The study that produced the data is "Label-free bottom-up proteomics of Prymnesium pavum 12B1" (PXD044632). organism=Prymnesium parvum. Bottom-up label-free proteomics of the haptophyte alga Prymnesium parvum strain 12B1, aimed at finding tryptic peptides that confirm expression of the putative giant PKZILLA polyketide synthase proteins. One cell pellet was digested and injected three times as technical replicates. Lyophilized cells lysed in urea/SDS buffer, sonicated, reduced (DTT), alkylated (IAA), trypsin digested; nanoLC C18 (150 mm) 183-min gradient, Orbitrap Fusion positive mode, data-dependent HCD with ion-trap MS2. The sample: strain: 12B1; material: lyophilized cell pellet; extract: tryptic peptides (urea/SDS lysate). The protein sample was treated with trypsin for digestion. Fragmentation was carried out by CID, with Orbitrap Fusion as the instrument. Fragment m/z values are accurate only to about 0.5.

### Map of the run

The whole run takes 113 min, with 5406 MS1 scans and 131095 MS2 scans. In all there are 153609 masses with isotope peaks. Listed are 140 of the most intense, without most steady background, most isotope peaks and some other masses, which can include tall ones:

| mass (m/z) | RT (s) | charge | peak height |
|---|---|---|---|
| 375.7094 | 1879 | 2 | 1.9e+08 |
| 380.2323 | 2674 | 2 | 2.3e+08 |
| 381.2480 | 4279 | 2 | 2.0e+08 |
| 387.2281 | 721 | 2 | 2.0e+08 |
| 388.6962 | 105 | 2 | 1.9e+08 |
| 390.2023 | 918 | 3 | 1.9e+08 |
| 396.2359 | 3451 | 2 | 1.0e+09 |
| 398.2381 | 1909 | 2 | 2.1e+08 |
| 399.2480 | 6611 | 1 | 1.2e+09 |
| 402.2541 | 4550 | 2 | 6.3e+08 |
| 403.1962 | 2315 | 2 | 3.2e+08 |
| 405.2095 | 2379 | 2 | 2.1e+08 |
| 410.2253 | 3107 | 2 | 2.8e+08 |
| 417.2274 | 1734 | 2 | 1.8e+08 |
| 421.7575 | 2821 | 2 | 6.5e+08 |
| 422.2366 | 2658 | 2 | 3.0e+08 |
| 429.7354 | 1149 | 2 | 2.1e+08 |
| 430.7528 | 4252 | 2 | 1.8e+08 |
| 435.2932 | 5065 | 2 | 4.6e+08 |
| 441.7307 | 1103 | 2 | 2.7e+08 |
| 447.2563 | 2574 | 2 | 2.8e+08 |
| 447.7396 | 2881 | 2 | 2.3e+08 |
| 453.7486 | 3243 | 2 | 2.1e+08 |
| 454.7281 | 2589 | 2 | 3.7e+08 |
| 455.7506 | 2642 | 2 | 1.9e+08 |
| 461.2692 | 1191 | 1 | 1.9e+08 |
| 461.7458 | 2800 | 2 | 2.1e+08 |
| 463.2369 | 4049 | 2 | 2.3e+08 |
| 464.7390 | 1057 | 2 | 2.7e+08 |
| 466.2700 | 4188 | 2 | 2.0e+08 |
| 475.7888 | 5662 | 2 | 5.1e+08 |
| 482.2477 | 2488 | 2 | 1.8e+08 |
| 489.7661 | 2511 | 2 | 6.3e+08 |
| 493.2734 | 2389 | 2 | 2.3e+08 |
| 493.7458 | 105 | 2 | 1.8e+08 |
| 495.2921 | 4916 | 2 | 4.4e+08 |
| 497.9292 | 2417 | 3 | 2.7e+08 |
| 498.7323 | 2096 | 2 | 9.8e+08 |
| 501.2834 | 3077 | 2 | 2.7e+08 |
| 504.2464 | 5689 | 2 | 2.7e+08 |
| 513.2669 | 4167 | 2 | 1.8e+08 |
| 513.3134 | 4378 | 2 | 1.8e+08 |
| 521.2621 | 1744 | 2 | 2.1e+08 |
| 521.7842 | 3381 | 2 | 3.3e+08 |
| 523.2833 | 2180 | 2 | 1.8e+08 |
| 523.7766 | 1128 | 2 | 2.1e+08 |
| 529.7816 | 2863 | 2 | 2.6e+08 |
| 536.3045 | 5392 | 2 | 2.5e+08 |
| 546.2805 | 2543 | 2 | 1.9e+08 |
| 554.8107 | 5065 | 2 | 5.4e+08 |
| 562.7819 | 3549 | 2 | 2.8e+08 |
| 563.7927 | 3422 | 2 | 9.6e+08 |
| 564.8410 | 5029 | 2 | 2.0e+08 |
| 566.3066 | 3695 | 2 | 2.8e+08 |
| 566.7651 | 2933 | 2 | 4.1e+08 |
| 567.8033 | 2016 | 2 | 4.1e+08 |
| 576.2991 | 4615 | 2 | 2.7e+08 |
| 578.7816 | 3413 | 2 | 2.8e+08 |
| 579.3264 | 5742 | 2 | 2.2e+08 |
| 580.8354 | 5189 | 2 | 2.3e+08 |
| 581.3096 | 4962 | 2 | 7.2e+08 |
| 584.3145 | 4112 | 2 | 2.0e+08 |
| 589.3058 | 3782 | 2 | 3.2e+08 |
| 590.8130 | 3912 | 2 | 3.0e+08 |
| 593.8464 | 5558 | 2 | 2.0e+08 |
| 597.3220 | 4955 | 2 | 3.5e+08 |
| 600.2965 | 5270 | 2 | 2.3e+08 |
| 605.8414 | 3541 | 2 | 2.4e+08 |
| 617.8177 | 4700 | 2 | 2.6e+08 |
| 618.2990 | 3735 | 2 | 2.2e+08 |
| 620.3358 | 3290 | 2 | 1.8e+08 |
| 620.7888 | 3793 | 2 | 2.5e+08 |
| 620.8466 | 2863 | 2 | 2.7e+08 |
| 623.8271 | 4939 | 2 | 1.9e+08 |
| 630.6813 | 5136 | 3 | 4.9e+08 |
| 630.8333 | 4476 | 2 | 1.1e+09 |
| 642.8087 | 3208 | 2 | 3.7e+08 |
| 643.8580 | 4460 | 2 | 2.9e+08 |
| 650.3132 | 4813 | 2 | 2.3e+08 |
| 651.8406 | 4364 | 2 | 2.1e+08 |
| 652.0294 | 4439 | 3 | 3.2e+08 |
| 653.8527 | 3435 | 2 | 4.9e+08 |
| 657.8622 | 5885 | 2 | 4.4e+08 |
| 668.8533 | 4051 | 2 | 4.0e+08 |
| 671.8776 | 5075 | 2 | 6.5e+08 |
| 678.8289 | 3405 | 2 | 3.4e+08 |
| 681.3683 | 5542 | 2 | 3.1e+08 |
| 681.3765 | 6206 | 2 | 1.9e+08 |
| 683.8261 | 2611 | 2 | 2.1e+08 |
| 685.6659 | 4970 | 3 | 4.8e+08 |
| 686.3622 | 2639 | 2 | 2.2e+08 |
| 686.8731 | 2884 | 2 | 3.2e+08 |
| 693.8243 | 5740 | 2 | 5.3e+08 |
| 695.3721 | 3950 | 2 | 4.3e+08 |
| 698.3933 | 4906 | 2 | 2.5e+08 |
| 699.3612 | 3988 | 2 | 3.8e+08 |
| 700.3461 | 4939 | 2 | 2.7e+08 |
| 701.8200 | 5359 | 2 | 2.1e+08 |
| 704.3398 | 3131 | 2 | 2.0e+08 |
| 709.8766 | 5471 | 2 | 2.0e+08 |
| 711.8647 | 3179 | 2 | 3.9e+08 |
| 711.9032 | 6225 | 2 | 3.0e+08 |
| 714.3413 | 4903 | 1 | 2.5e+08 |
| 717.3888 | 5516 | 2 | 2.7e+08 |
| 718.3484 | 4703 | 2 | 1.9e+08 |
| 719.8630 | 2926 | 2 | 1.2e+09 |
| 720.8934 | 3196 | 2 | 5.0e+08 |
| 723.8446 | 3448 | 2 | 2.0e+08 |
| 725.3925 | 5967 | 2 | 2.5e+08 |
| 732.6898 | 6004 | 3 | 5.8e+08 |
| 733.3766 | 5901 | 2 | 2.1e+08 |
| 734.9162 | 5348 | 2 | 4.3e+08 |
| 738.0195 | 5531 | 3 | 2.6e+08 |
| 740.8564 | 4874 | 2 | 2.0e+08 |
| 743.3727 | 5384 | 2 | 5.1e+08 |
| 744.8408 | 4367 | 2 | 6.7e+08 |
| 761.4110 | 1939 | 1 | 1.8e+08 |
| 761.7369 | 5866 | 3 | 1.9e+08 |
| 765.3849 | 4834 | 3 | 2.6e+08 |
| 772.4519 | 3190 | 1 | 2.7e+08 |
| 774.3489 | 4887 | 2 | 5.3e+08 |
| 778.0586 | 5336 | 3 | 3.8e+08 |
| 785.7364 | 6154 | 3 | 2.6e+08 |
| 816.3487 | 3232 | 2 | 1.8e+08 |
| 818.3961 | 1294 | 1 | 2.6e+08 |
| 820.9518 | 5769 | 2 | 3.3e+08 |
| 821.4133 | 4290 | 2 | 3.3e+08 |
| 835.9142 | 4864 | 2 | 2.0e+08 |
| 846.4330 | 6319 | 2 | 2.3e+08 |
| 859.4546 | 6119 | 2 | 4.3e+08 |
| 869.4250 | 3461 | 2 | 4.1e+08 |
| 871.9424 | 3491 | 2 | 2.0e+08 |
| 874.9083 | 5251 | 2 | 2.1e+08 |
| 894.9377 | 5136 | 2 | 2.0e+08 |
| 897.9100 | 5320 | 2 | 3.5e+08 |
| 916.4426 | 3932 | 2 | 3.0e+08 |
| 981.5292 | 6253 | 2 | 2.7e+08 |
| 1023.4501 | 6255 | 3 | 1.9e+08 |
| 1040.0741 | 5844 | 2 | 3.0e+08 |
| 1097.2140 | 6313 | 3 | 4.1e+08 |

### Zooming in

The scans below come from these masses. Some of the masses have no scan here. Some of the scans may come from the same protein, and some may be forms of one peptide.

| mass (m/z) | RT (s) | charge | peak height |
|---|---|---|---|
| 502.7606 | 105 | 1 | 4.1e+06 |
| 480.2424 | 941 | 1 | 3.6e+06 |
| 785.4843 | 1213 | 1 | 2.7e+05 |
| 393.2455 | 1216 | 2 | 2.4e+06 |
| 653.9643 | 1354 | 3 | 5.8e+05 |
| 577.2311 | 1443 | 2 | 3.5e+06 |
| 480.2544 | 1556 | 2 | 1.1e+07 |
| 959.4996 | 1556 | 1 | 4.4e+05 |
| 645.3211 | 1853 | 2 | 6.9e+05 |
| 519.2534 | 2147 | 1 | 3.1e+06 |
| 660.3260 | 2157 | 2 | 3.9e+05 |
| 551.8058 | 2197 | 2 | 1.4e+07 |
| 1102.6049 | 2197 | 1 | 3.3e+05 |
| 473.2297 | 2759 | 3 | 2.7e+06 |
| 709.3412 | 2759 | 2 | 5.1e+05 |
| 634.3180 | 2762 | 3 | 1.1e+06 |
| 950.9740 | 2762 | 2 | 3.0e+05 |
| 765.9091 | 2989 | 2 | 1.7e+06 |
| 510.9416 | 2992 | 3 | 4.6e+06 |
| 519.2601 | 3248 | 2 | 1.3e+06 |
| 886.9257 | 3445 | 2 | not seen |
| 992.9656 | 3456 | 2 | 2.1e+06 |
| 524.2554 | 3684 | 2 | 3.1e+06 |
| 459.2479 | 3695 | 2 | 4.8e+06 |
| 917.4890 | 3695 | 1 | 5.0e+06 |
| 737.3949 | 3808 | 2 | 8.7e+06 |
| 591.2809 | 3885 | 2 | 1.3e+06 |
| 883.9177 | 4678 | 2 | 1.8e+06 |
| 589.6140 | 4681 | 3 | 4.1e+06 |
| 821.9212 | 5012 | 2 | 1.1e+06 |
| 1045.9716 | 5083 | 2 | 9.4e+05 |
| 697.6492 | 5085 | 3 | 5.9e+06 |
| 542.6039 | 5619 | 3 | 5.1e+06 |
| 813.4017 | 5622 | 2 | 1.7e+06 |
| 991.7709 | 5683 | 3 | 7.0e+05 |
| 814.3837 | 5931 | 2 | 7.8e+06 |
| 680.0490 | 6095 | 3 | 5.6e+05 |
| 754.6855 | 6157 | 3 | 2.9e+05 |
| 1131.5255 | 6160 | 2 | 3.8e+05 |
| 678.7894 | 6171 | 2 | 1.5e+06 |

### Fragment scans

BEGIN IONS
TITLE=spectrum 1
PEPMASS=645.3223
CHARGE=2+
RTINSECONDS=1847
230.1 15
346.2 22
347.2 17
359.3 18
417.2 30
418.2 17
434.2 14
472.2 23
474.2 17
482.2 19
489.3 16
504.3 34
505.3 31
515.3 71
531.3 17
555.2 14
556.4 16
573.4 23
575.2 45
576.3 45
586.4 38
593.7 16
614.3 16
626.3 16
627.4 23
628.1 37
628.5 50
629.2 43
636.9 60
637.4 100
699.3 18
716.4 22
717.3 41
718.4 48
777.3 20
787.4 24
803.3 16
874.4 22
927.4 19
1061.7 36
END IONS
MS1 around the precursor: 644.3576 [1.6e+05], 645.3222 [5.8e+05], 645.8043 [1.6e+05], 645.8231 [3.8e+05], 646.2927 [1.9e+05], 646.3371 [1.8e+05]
Match: TQETLAAASAGNR
Reliability: 0.99
Matched peaks: 230.1: b2, 346.2: y3, 359.3: b3 or y8++, 417.2: y4, 504.3: y5, 555.2: b5-H2O, 556.4: b5-NH3, 573.4: b5, 575.2: y6, 626.3: b6-H2O, 627.4: b6-NH3, 699.3: y8-H2O, 717.3: y8, 927.4: b10-NH3

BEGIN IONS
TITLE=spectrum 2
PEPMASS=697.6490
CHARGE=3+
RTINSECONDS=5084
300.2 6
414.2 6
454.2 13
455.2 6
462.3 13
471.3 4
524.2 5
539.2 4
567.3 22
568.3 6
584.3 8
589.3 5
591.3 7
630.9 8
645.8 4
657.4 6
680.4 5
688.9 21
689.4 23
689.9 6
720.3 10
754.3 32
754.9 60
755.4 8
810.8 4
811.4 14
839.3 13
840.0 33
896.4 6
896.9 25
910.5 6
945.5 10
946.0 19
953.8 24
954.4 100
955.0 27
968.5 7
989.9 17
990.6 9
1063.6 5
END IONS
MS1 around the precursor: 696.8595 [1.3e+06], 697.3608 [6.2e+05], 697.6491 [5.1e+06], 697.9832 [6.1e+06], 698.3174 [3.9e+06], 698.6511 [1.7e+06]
Match: LADNGIMSIEHADFDGTER
Reliability: 0.99
Matched peaks: 300.2: b3, 414.2: b4, 454.2: b5-NH3, 462.3: y4, 471.3: b5, 524.2: y9++, 567.3: b6-NH3, 568.3: b6-NH3 isotope, 584.3: b6, 591.3: b11++, 688.9: y12++, 754.3: y13++, 810.8: y14++, 839.3: y7, 896.4: y16++, 910.5: y8, 954.4: y17++, 989.9: y18++

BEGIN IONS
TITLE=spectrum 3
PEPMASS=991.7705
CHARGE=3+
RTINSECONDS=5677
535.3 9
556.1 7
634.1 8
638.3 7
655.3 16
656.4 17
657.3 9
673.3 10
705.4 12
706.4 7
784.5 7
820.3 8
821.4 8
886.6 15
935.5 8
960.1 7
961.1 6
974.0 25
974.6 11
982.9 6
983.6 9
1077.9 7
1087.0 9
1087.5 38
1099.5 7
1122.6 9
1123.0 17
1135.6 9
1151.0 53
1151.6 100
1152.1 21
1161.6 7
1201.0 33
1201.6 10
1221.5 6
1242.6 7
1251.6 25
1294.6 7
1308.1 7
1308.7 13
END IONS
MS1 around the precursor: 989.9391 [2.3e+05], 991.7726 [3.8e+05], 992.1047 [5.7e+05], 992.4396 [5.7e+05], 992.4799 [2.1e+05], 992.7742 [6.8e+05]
Match: GSDVNTVGAGDQTPLHMAC[Carbamidomethyl]ELDAVEC[Carbamidomethyl]AR
Reliability: 0.90
Matched peaks: 535.3: y4, 655.3: b7-H2O, 656.4: b7-NH3, 657.3: b7-NH3 isotope, 673.3: b7, 705.4: y6, 706.4: y6 isotope, 820.3: y7, 886.6: y15++, 1087.5: y19++, 1122.6: y20++, 1151.0: y21++, 1161.6: b23-H2O++, 1201.0: y22++, 1251.6: y23++, 1308.1: y24++

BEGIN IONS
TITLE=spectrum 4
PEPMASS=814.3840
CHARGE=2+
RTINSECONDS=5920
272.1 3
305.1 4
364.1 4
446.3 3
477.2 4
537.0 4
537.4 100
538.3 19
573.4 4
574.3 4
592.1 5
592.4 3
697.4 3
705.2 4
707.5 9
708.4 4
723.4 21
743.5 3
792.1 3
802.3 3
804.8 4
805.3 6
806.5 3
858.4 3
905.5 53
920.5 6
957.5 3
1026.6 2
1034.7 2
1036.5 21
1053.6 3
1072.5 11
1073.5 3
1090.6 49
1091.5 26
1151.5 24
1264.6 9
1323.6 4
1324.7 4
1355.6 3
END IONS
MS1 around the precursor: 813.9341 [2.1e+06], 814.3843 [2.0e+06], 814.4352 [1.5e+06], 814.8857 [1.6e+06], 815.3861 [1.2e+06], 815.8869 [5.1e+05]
Match: YAELDMPEFNISAK
Reliability: 0.90
Matched peaks: 305.1: y3, 364.1: b3, 477.2: b4, 574.3: b5-H2O, 697.4: y12++, 705.2: b6-H2O, 723.4: b6, 802.3: b7-H2O, 905.5: y8, 1036.5: y9, 1151.5: y10, 1264.6: y11, 1323.6: b11, 1324.7: b11 isotope

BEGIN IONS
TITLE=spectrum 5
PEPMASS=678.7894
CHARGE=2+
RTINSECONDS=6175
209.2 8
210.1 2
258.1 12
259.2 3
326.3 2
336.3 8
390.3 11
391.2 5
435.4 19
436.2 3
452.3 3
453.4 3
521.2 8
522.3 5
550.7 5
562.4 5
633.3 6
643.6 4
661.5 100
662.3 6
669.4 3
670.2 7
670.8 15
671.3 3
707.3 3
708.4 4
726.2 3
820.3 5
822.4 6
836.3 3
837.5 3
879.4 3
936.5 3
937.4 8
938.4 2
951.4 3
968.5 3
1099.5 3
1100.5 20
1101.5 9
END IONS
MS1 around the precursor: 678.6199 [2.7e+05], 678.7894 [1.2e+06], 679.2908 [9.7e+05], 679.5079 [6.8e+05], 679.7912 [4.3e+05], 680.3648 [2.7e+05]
Match: AWYDNWMTNR
Reliability: 0.99
Matched peaks: 258.1: b2, 390.3: y3, 521.2: y4, 633.3: b5-NH3, 670.8: precursor-NH3++, 707.3: y5, 836.3: b6, 936.5: y7, 1099.5: y8

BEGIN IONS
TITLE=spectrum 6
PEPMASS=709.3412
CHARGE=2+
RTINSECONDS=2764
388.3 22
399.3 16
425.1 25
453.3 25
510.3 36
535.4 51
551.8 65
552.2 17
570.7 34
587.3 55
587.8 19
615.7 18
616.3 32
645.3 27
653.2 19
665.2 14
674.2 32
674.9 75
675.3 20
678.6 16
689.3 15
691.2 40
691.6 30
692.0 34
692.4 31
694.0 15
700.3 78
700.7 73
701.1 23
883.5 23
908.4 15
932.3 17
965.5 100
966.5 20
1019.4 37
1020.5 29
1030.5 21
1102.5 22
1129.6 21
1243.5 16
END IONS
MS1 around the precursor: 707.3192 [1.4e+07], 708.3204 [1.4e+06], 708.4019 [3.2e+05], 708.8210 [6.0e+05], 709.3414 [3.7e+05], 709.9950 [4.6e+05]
Match: IMAHGC[Carbamidomethyl]NVFVNR
Reliability: 0.99
Matched peaks: 388.3: y3, 453.3: b4, 510.3: b5, 535.4: y4, 551.8: y9++, 587.3: y10++, 700.3: precursor-H2O++, 883.5: b8, 908.4: y7, 965.5: y8, 966.5: y8 isotope, 1030.5: b9, 1102.5: y9, 1129.6: b10, 1243.5: b11

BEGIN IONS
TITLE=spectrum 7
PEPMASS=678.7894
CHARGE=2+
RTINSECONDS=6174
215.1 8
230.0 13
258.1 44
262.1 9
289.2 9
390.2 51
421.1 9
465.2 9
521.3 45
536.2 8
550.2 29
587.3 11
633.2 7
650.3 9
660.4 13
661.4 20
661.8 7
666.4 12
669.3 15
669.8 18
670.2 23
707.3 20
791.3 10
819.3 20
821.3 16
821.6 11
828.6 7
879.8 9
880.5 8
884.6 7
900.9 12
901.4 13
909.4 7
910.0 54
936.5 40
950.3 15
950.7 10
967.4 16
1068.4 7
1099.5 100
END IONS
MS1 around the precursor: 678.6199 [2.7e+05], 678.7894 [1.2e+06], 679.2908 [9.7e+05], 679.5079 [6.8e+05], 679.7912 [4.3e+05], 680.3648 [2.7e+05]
Same precursor as scan 5 and at about the same time. The peaks in common include scan 5's b2, y3, y4, y5, y7 and y8.
Match: AWYDNWMTNR
Reliability: 0.99
Matched peaks: 230.0: a2, 258.1: b2, 289.2: y2, 390.2: y3, 421.1: b3, 521.3: y4, 536.2: b4, 550.2: y8++, 633.2: b5-NH3, 650.3: b5, 669.8: precursor-H2O++, 707.3: y5, 819.3: b6-NH3, 821.3: y6, 936.5: y7, 950.3: b7-NH3, 967.4: b7, 1068.4: b8, 1099.5: y8

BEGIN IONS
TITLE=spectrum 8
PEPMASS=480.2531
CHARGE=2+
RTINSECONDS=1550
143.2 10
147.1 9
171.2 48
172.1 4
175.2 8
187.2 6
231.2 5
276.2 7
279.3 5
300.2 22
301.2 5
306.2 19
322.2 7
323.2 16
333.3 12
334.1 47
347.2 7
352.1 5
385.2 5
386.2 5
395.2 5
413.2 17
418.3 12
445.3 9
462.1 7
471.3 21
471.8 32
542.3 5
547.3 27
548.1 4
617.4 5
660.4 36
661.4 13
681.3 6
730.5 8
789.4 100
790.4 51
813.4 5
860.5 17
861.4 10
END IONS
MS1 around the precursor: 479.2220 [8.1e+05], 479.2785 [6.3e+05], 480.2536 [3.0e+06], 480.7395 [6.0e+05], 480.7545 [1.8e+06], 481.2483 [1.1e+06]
Match: VAEIEAAEK
Reliability: 0.99
Matched peaks: 143.2: a2, 147.1: y1, 171.2: b2, 276.2: y2, 300.2: b3, 347.2: y3, 385.2: a4, 413.2: b4, 418.3: y4, 471.3: precursor-H2O++, 542.3: b5, 547.3: y5, 548.1: y5 isotope, 660.4: y6, 661.4: y6 isotope, 789.4: y7, 790.4: y7 isotope, 813.4: b8, 860.5: y8, 861.4: y8 isotope

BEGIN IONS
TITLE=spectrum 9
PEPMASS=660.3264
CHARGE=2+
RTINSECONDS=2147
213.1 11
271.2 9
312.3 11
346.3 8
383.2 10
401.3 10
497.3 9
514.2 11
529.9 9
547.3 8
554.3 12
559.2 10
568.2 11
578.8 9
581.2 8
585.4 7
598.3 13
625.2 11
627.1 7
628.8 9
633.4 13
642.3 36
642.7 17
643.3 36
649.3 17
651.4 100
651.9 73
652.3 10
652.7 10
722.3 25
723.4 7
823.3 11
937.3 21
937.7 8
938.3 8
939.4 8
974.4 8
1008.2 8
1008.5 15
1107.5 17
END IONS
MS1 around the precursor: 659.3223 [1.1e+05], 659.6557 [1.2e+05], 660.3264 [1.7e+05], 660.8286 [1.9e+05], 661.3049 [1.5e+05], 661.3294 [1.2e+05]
Match: VLVANTPM[Oxidation]DTDK
Reliability: 0.99
Matched peaks: 213.1: b2, 312.3: b3, 346.3: y3-NH3, 383.2: b4, 497.3: b5, 554.3: y10++, 581.2: b6-NH3, 598.3: b6, 625.2: y5, 651.4: precursor-H2O++, 722.3: y6, 723.4: y6 isotope, 823.3: y7, 937.3: y8, 1008.5: y9, 1107.5: y10

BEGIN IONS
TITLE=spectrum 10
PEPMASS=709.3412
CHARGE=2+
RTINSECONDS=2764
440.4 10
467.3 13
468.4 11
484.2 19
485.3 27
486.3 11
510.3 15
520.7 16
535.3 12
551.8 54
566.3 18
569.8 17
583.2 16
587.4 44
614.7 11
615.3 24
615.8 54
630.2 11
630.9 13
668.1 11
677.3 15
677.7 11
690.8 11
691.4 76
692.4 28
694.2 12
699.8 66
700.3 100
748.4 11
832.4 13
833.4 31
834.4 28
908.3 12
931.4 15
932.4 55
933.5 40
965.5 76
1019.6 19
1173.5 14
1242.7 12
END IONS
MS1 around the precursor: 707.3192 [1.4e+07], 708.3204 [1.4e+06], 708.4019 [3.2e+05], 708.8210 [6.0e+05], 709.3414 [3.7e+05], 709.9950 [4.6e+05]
The same precursor as scan 6 and at about the same time. Shared peaks include scan 6's b5, y4, y7, y8, y9++ and y10++.
Match: IMAHGC[Carbamidomethyl]NVFVNR
Reliability: 0.99
Matched peaks: 510.3: b5, 535.3: y4, 551.8: y9++, 587.4: y10++, 700.3: precursor-H2O++, 748.4: y6, 908.3: y7, 965.5: y8, 1173.5: y10

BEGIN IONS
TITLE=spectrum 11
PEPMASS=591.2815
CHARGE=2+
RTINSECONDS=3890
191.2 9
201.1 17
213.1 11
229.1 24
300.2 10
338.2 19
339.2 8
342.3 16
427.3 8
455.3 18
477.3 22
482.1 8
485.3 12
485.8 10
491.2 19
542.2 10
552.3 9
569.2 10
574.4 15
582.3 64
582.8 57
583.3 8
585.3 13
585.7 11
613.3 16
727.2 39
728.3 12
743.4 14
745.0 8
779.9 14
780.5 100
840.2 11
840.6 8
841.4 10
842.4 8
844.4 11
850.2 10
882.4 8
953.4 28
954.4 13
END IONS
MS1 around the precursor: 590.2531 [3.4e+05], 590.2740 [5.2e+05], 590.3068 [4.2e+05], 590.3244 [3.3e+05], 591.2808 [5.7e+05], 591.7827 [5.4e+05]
Match: VEILNC[Carbamidomethyl]DYR
Reliability: 0.99
Matched peaks: 201.1: a2, 229.1: b2, 338.2: y2, 342.3: b3, 455.3: b4, 477.3: y7++, 552.3: b5-NH3, 569.2: b5, 582.3: precursor-H2O++, 613.3: y4, 727.2: y5, 728.3: y5 isotope, 840.2: y6, 844.4: b7, 953.4: y7, 954.4: y7 isotope

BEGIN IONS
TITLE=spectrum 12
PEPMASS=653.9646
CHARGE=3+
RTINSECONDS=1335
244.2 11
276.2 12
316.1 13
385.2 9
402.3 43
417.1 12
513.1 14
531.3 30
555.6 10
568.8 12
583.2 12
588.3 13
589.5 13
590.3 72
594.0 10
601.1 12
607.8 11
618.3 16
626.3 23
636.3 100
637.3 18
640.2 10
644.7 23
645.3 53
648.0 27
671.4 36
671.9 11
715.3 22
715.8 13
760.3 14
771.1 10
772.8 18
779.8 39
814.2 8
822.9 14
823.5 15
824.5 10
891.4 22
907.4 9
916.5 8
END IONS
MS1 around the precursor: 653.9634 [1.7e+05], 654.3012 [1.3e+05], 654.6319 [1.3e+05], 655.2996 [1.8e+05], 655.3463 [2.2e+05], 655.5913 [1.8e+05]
Match: [Acetyl]-SDATSDKRPAEGGDEPSAK
Reliability: 0.90
Matched peaks: 316.1: b3, 385.2: y4-NH3, 402.3: y4, 417.1: b4, 531.3: y5, 607.8: y12++, 648.0: precursor-H2O+++, 671.4: y13++, 715.3: b14++, 760.3: y8, 771.1: b15-H2O++, 779.8: b15++, 822.9: y16++

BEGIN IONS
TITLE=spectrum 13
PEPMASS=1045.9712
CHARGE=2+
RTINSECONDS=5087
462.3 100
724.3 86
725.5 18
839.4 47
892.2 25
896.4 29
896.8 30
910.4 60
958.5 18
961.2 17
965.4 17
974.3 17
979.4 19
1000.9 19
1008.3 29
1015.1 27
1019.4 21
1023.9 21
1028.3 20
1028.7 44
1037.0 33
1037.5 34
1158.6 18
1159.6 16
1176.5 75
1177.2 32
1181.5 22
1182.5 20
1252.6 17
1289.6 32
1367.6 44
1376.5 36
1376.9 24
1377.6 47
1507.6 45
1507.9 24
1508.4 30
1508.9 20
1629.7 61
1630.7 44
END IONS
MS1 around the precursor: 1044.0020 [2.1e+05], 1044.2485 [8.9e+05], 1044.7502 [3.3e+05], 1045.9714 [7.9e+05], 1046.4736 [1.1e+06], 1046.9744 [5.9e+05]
Same neutral mass as scan 2, at another charge and at about the same time. Recurring here: scan 2's y4, y7, y8 and y16++.
Match: LADNGIMSIEHADFDGTER
Reliability: 0.99
Matched peaks: 462.3: y4, 724.3: y6, 725.5: y6 isotope, 839.4: y7, 896.8: y16++, 910.4: y8, 1037.0: precursor-H2O++, 1176.5: y10, 1181.5: b11, 1182.5: b11 isotope, 1252.6: b12, 1289.6: y11, 1367.6: b13, 1376.5: y12, 1507.6: y13, 1629.7: b15, 1630.7: b15 isotope

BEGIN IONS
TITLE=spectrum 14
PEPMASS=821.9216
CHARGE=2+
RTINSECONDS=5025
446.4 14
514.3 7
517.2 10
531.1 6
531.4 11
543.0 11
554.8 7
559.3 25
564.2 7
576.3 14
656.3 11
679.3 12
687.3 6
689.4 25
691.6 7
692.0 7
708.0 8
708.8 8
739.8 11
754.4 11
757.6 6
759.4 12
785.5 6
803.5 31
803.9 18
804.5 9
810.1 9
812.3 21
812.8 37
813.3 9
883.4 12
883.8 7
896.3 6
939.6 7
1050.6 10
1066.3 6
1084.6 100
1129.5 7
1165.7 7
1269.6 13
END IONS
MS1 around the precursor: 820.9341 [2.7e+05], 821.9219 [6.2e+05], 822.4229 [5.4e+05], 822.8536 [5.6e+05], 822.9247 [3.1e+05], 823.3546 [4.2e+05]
Match: LFIGGAPPGTDEEALR
Reliability: 0.90
Matched peaks: 543.0: y10++, 559.3: b6, 656.3: b7, 692.0: y14++, 812.8: precursor-H2O++, 1084.6: y10, 1269.6: y13

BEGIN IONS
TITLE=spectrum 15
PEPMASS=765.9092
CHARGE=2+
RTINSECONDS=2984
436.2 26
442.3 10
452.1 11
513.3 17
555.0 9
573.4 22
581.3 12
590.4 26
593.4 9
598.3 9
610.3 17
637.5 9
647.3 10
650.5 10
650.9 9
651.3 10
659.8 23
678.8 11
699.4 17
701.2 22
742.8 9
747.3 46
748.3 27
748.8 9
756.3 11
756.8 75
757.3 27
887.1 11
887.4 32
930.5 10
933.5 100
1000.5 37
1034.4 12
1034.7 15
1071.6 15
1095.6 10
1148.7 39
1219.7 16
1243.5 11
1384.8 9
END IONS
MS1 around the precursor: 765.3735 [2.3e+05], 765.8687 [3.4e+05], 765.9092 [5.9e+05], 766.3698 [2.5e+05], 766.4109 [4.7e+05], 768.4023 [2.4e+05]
Against scan 9, this peptide measures about 211.17 Da heavier. Recurring here: scan 9's b6. Moved by the same mass, divided by the ion's charge: scan 9's y6 to 933.5 (y8 here), y7 to 1034.7 (y9 here), y8 to 1148.7 (y10 here), y9 to 1219.7 (y11 here), y10++ to 659.8 (y12++ here).
Match: VLVANTPMDTDKVK
Reliability: 0.99
Matched peaks: 573.4: y5-NH3, 581.3: b6-NH3, 590.4: y5, 598.3: b6, 610.3: y11++, 659.8: y12++, 756.8: precursor-H2O++, 933.5: y8, 1034.7: y9, 1148.7: y10, 1219.7: y11, 1384.8: b13

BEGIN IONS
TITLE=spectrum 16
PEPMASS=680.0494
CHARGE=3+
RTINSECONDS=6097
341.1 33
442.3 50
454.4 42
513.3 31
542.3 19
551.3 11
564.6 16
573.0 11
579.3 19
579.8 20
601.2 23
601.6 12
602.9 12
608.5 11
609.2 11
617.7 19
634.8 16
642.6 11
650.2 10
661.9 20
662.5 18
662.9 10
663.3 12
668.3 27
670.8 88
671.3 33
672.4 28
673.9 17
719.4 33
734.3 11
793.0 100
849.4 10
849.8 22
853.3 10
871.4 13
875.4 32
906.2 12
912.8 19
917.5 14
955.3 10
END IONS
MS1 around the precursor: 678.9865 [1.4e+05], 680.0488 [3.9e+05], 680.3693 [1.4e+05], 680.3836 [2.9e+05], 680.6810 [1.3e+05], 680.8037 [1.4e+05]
Match: GAVLLFAPADGGVRPSELLR
Reliability: 0.90
Matched peaks: 341.1: b4, 454.4: b5, 542.3: y10++, 601.2: b6, 719.4: y14++, 793.0: y15++, 849.8: y16++, 906.2: y17++

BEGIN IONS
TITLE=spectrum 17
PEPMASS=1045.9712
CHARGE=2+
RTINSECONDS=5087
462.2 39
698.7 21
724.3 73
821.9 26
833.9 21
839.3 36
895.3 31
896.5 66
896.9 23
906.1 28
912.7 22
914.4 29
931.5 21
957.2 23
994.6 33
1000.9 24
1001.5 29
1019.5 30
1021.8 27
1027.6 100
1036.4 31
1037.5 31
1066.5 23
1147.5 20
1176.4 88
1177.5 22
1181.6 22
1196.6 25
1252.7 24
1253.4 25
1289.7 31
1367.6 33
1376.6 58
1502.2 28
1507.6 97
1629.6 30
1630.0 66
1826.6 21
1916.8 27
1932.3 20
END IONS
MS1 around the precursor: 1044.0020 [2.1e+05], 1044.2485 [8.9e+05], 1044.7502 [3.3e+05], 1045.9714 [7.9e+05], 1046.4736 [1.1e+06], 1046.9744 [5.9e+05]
The same precursor as scan 13 and at about the same time. Recurring here: scan 13's y4, y6, y7, y10, y11, y12, y13 and y16++.
Match: LADNGIMSIEHADFDGTER
Reliability: 0.99
Matched peaks: 462.2: y4, 724.3: y6, 839.3: y7, 896.5: y16++, 1176.4: y10, 1177.5: y10 isotope, 1181.6: b11, 1252.7: b12, 1289.7: y11, 1367.6: b13, 1376.6: y12, 1507.6: y13, 1629.6: b15, 1916.8: b18

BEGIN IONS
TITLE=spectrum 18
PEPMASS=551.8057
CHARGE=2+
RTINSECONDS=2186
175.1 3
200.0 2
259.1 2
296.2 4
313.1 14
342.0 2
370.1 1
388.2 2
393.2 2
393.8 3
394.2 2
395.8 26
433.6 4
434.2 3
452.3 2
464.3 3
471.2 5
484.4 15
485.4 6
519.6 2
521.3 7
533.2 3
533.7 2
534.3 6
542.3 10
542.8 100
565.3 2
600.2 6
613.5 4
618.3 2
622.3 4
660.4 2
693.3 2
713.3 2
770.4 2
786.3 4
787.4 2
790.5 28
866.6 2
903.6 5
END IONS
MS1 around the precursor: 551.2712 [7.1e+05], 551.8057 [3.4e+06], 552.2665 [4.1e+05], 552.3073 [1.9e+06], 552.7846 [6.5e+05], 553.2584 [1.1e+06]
Match: QALPATSSSIK
Reliability: 0.99
Matched peaks: 200.0: b2, 296.2: b3-NH3, 313.1: b3, 393.2: b4-NH3, 395.8: y8++, 434.2: y4, 464.3: b5-NH3, 521.3: y5, 542.8: precursor-H2O++, 565.3: b6-NH3, 622.3: y6, 790.5: y8, 903.6: y9

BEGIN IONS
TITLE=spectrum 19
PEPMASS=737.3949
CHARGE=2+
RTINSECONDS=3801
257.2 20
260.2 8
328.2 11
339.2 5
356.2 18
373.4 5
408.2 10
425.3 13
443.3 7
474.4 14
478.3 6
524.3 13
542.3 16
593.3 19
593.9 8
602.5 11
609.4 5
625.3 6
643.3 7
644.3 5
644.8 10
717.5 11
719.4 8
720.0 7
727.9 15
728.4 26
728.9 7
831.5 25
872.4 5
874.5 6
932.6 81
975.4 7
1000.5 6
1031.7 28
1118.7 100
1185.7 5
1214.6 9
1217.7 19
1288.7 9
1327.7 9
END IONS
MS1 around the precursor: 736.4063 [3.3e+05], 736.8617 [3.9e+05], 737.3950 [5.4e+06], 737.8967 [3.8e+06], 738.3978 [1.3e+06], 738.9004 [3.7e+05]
Match: GQAVSVTNDGATILK
Reliability: 0.99
Matched peaks: 257.2: b3, 260.2: y2, 328.2: a4, 339.2: b4-NH3, 356.2: b4, 373.4: y3, 425.3: b5-H2O, 443.3: b5, 474.4: y4, 524.3: b6-H2O, 542.3: b6, 602.5: y6, 609.4: y12++, 625.3: b7-H2O, 643.3: b7, 644.8: y13++, 717.5: y7, 728.4: precursor-H2O++, 831.5: y8, 872.4: b9, 932.6: y9, 1000.5: b11, 1031.7: y10, 1118.7: y11, 1214.6: b13, 1217.7: y12, 1288.7: y13, 1327.7: b14

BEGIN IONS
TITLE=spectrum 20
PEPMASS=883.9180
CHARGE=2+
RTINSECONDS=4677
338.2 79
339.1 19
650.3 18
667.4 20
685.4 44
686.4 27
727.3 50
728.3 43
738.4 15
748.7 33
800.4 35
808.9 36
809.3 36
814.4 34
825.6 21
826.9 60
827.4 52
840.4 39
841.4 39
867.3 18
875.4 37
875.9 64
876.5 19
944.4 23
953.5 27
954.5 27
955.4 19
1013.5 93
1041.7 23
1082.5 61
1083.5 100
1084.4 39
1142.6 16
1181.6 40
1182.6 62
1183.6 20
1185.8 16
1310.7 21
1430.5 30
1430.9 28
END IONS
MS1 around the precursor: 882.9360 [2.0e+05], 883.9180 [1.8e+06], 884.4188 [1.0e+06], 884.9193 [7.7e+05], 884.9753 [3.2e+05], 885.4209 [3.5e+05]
Relative to scan 11, this peptide measures about 585.27 Da heavier. Shared peaks include that scan's y2, y5, y6 and y7. Shifted by that mass: that scan's b2 to 814.4 (b8 here).
Match: DGVADKVEILNC[Carbamidomethyl]DYR
Reliability: 0.99
Matched peaks: 338.2: y2, 667.4: b7-H2O, 685.4: b7, 727.3: y5, 748.7: y12++, 814.4: b8, 826.9: y14++, 840.4: y6, 875.4: precursor-H2O++, 953.5: y7, 1082.5: y8, 1181.6: y9

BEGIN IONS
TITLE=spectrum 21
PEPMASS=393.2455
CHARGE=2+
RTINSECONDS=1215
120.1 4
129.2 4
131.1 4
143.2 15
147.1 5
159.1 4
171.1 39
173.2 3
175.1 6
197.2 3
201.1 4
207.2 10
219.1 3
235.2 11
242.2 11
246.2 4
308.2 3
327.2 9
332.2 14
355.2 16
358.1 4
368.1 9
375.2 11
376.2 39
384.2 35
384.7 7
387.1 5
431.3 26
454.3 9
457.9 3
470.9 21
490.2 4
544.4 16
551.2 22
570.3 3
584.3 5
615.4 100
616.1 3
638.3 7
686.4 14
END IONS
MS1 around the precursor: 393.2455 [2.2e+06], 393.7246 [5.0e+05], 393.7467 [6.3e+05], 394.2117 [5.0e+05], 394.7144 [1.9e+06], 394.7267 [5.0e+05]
Match: VAAIVGQK
Reliability: 0.99
Matched peaks: 129.2: y1-H2O, 143.2: a2, 147.1: y1, 171.1: b2, 242.2: b3, 308.2: y6++, 327.2: a4, 332.2: y3, 355.2: b4, 384.2: precursor-H2O++, 431.3: y4, 454.3: b5, 544.4: y5, 615.4: y6, 686.4: y7

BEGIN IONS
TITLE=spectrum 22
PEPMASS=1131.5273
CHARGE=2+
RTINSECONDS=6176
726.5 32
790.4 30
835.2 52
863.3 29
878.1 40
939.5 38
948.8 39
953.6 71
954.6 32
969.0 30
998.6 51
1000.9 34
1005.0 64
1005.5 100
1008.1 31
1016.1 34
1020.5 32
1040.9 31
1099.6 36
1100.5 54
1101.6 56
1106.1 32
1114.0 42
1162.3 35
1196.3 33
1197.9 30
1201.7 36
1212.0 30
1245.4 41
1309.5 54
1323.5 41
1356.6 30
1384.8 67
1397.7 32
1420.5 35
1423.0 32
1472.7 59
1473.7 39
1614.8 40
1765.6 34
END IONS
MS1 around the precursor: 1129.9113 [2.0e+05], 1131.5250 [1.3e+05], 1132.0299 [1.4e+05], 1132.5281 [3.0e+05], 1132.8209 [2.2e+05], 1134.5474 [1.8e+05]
Match: NVSSM[Oxidation]LDDNGLFYM[Oxidation]QVAGLR
Reliability: 0.90
Matched peaks: 790.4: y7, 953.6: y8, 954.6: y8 isotope, 1100.5: y9, 1162.3: b11, 1309.5: b12, 1384.8: y12, 1472.7: b13, 1473.7: b13 isotope, 1614.8: y14

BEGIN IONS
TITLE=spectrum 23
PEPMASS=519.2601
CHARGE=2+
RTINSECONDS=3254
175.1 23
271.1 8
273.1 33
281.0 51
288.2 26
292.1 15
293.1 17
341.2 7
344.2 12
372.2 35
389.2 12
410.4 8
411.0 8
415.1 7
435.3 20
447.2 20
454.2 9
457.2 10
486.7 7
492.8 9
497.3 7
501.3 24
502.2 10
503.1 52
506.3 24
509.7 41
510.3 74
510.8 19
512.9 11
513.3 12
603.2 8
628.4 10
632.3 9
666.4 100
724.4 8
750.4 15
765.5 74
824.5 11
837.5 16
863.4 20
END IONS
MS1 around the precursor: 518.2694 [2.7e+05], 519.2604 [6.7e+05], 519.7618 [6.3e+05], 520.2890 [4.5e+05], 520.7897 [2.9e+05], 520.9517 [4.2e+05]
Match: SGQVC[Carbamidomethyl]AFIR
Reliability: 0.99
Matched peaks: 175.1: y1, 271.1: y2-NH3, 273.1: b3, 288.2: y2, 344.2: a4, 372.2: b4, 435.3: y3, 447.2: y7++, 506.3: y4, 510.3: precursor-H2O++, 603.2: b6, 666.4: y5, 750.4: b7, 765.5: y6, 863.4: b8

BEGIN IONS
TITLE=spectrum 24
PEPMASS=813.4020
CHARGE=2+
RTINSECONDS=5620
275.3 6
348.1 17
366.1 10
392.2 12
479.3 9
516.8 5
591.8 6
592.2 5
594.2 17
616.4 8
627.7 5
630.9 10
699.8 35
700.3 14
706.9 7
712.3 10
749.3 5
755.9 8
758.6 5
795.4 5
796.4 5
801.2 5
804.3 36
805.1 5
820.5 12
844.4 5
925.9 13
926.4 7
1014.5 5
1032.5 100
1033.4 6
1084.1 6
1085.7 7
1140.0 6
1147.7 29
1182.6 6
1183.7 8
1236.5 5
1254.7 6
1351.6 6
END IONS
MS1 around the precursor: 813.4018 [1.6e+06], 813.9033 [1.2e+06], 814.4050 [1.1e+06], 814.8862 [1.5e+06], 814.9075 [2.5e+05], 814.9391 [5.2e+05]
Match: DSYLDPDGFLLDKK
Reliability: 0.99
Matched peaks: 275.3: y2, 348.1: b3-H2O, 366.1: b3, 479.3: b4, 516.8: y9++, 594.2: b5, 616.4: y5, 630.9: y11++, 712.3: y12++, 755.9: y13++, 804.3: precursor-H2O++, 820.5: y7, 1014.5: y9-H2O, 1032.5: y9, 1033.4: y9 isotope, 1147.7: y10, 1236.5: b11, 1351.6: b12

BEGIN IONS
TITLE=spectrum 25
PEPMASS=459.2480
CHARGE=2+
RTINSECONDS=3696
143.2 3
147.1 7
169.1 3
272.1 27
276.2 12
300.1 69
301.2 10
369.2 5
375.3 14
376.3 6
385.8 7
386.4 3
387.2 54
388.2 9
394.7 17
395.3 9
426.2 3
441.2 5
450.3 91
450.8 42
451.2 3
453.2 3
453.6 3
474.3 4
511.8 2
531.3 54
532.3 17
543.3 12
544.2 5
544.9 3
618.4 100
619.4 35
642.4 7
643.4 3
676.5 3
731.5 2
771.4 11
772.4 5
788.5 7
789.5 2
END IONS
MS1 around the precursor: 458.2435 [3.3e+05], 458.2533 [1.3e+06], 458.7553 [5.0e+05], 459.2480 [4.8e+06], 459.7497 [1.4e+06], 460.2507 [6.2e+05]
Match: [Acetyl]-SGLSGVVEK
Reliability: 0.99
Matched peaks: 147.1: y1, 169.1: b2-H2O, 272.1: a3, 276.2: y2, 300.1: b3, 369.2: b4-H2O, 375.3: y3, 387.2: b4, 388.2: b4 isotope, 394.7: y8++, 426.2: b5-H2O, 450.3: precursor-H2O++, 474.3: y4, 531.3: y5, 532.3: y5 isotope, 543.3: b6, 544.2: b6 isotope, 618.4: y6, 619.4: y6 isotope, 642.4: b7, 643.4: b7 isotope, 731.5: y7, 771.4: b8, 772.4: b8 isotope, 788.5: y8, 789.5: y8 isotope

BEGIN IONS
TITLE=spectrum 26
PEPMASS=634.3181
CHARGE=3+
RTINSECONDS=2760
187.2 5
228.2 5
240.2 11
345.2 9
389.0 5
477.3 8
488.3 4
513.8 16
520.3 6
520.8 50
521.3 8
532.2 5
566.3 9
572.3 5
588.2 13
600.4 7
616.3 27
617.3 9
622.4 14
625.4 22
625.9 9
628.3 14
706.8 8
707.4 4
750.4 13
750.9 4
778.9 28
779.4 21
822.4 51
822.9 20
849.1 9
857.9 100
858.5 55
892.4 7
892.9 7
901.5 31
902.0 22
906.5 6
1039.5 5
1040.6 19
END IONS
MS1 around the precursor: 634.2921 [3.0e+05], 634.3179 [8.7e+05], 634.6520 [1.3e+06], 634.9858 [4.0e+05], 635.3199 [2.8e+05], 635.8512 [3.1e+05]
Match: VSASGSEPADLASEPEVKK
Reliability: 0.90
Matched peaks: 187.2: b2, 240.2: b3-H2O, 345.2: b4, 600.4: y5, 628.3: precursor-H2O+++, 706.8: y13++, 750.4: y14++, 778.9: y15++, 822.4: y16++, 849.1: y17-H2O++, 857.9: y17++, 892.4: y18-H2O++, 901.5: y18++ or b10

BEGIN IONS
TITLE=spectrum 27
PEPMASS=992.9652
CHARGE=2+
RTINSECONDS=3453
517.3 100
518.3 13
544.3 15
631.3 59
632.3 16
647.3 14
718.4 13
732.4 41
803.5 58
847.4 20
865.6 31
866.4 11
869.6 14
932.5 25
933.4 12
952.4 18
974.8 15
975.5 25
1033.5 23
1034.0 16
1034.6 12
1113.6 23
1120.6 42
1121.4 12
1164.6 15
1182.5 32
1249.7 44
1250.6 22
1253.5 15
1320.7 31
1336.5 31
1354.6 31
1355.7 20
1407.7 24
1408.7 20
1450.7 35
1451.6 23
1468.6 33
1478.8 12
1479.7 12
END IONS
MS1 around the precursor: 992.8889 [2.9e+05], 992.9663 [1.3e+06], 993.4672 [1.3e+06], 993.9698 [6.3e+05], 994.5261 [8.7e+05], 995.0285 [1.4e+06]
Match: TYLEASAESTEATNPTTAK
Reliability: 0.99
Matched peaks: 517.3: y5, 518.3: y5 isotope, 631.3: y6, 632.3: y6 isotope, 647.3: b6-H2O, 718.4: b7-H2O, 732.4: y7, 803.5: y8, 847.4: b8-H2O, 865.6: b8, 866.4: b8 isotope, 932.5: y9, 933.4: y9 isotope, 952.4: b9, 1033.5: y10, 1120.6: y11, 1121.4: y11 isotope, 1164.6: b11-H2O, 1182.5: b11, 1249.7: y12, 1250.6: y12 isotope, 1253.5: b12, 1320.7: y13, 1336.5: b13-H2O, 1354.6: b13, 1355.7: b13 isotope, 1407.7: y14, 1408.7: y14 isotope, 1450.7: b14-H2O, 1451.6: b14-H2O isotope, 1468.6: b14, 1478.8: y15, 1479.7: y15 isotope

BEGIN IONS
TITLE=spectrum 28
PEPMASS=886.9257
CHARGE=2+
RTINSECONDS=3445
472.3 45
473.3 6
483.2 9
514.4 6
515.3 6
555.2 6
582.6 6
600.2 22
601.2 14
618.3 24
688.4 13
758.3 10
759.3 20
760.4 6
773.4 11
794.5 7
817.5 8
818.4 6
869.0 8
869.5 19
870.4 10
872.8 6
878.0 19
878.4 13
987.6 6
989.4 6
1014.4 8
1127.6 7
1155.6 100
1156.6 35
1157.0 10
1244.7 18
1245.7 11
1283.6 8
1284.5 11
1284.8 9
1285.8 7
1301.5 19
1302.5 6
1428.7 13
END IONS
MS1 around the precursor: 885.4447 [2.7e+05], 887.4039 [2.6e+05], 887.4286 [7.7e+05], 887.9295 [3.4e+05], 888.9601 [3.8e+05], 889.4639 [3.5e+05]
Match: VSASGSEPADLASEPEVK
Reliability: 0.99
Matched peaks: 472.3: y4, 473.3: y4 isotope, 600.2: b7-H2O, 618.3: b7, 688.4: y6, 758.3: y15++ or a9, 759.3: y7, 760.4: y7 isotope, 878.0: precursor-H2O++, 987.6: y9, 1014.4: b11, 1155.6: y11, 1156.6: y11 isotope, 1283.6: b14-H2O, 1284.5: y12, 1301.5: b14, 1302.5: b14 isotope, 1428.7: y14

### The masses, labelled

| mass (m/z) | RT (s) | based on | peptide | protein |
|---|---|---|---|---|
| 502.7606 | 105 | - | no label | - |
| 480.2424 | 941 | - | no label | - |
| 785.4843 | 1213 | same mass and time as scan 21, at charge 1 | VAAIVGQK | Ankyrin repeat protein (A0AB34IVI6) |
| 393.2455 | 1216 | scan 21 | VAAIVGQK | Ankyrin repeat protein (A0AB34IVI6) |
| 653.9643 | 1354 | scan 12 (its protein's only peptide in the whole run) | [Acetyl]-SDATSDKRPAEGGDEPSAK | RanBD1 domain-containing protein (A0AB34JRR6) (rests on one peptide) |
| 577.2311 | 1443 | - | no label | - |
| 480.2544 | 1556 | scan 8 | VAEIEAAEK | CCT-beta (A0AB34JHG8) |
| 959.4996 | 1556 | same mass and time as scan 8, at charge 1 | VAEIEAAEK | CCT-beta (A0AB34JHG8) |
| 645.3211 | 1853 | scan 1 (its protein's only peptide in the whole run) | TQETLAAASAGNR | Uncharacterized protein (A0AB34J725) (rests on one peptide) |
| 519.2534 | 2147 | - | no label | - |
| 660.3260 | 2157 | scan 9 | VLVANTPM[Oxidation]DTDK | CCT-beta (A0AB34JHG8) |
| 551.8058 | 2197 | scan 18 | QALPATSSSIK | sphingolipid C(9)-methyltransferase (A0AB34IQ06) |
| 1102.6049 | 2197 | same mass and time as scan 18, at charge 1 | QALPATSSSIK | sphingolipid C(9)-methyltransferase (A0AB34IQ06) |
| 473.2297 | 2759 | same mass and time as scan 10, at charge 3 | IMAHGC[Carbamidomethyl]NVFVNR | CCT-beta (A0AB34JHG8) |
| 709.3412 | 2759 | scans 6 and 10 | IMAHGC[Carbamidomethyl]NVFVNR | CCT-beta (A0AB34JHG8) |
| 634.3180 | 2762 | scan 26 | VSASGSEPADLASEPEVKK | Ankyrin repeat protein (A0AB34IVI6) |
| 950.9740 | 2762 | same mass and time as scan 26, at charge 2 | VSASGSEPADLASEPEVKK | Ankyrin repeat protein (A0AB34IVI6) |
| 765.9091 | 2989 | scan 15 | VLVANTPMDTDKVK | CCT-beta (A0AB34JHG8) |
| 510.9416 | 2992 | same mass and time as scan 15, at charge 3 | VLVANTPMDTDKVK | CCT-beta (A0AB34JHG8) |
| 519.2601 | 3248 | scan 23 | SGQVC[Carbamidomethyl]AFIR | Uncharacterized protein (A0AB34IDZ1) |
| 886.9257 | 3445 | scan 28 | VSASGSEPADLASEPEVK | Ankyrin repeat protein (A0AB34IVI6) |
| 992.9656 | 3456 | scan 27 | TYLEASAESTEATNPTTAK | Uncharacterized protein (A0AB34J0P6) |
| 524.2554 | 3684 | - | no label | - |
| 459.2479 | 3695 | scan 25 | [Acetyl]-SGLSGVVEK | sphingolipid C(9)-methyltransferase (A0AB34IQ06) |
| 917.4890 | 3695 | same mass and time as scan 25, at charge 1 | [Acetyl]-SGLSGVVEK | sphingolipid C(9)-methyltransferase (A0AB34IQ06) |
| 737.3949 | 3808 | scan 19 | GQAVSVTNDGATILK | CCT-beta (A0AB34JHG8) |
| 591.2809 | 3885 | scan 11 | VEILNC[Carbamidomethyl]DYR | sphingolipid C(9)-methyltransferase (A0AB34IQ06) |
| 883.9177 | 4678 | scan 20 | DGVADKVEILNC[Carbamidomethyl]DYR | sphingolipid C(9)-methyltransferase (A0AB34IQ06) |
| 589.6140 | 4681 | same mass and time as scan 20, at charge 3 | DGVADKVEILNC[Carbamidomethyl]DYR | sphingolipid C(9)-methyltransferase (A0AB34IQ06) |
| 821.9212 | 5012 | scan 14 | LFIGGAPPGTDEEALR | Uncharacterized protein (A0AB34IDZ1) |
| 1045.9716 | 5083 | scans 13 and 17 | LADNGIMSIEHADFDGTER | CCT-beta (A0AB34JHG8) |
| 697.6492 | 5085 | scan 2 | LADNGIMSIEHADFDGTER | CCT-beta (A0AB34JHG8) |
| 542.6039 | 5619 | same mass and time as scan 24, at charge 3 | DSYLDPDGFLLDKK | CCT-beta (A0AB34JHG8) |
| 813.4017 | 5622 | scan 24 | DSYLDPDGFLLDKK | CCT-beta (A0AB34JHG8) |
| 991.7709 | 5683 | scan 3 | GSDVNTVGAGDQTPLHMAC[Carbamidomethyl]ELDAVEC[Carbamidomethyl]AR | Ankyrin repeat protein (A0AB34IVI6) |
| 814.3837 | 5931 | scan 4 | YAELDMPEFNISAK | sphingolipid C(9)-methyltransferase (A0AB34IQ06) |
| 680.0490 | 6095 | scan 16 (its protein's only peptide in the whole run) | GAVLLFAPADGGVRPSELLR | Ceramide glucosyltransferase (A0AB34IG86) (rests on one peptide) |
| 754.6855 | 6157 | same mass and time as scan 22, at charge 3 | NVSSM[Oxidation]LDDNGLFYM[Oxidation]QVAGLR | sphingolipid C(9)-methyltransferase (A0AB34IQ06) |
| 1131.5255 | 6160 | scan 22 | NVSSM[Oxidation]LDDNGLFYM[Oxidation]QVAGLR | sphingolipid C(9)-methyltransferase (A0AB34IQ06) |
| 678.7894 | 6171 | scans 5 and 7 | AWYDNWMTNR | sphingolipid C(9)-methyltransferase (A0AB34IQ06) |

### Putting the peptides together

- Scans 2, 6, 8, 9, 10, 13, 15, 17, 19 and 24: 7 peptides of CCT-beta (AB1Y20_021935, A0AB34JHG8). These scans cover residues 58-72, 211-224, 238-251, 265-273, 283-294 and 305-323 of its 532 residues.
- Scans 3, 21, 26 and 28: 4 peptides of Ankyrin repeat protein (AB1Y20_008051, A0AB34IVI6). These scans cover residues 25-52, 337-355 and 416-423 of its 470 residues.
- Scans 4, 5, 7, 11, 18, 20, 22 and 25: 7 peptides of sphingolipid C(9)-methyltransferase (AB1Y20_010537, A0AB34IQ06). These scans cover residues 2-10, 145-155, 262-276, 307-326, 384-393 and 401-414 of its 472 residues.
- Scans 14 and 23: 2 peptides of Uncharacterized protein (AB1Y20_013799, A0AB34IDZ1). These scans cover residues 32-47 and 68-76 of its 275 residues.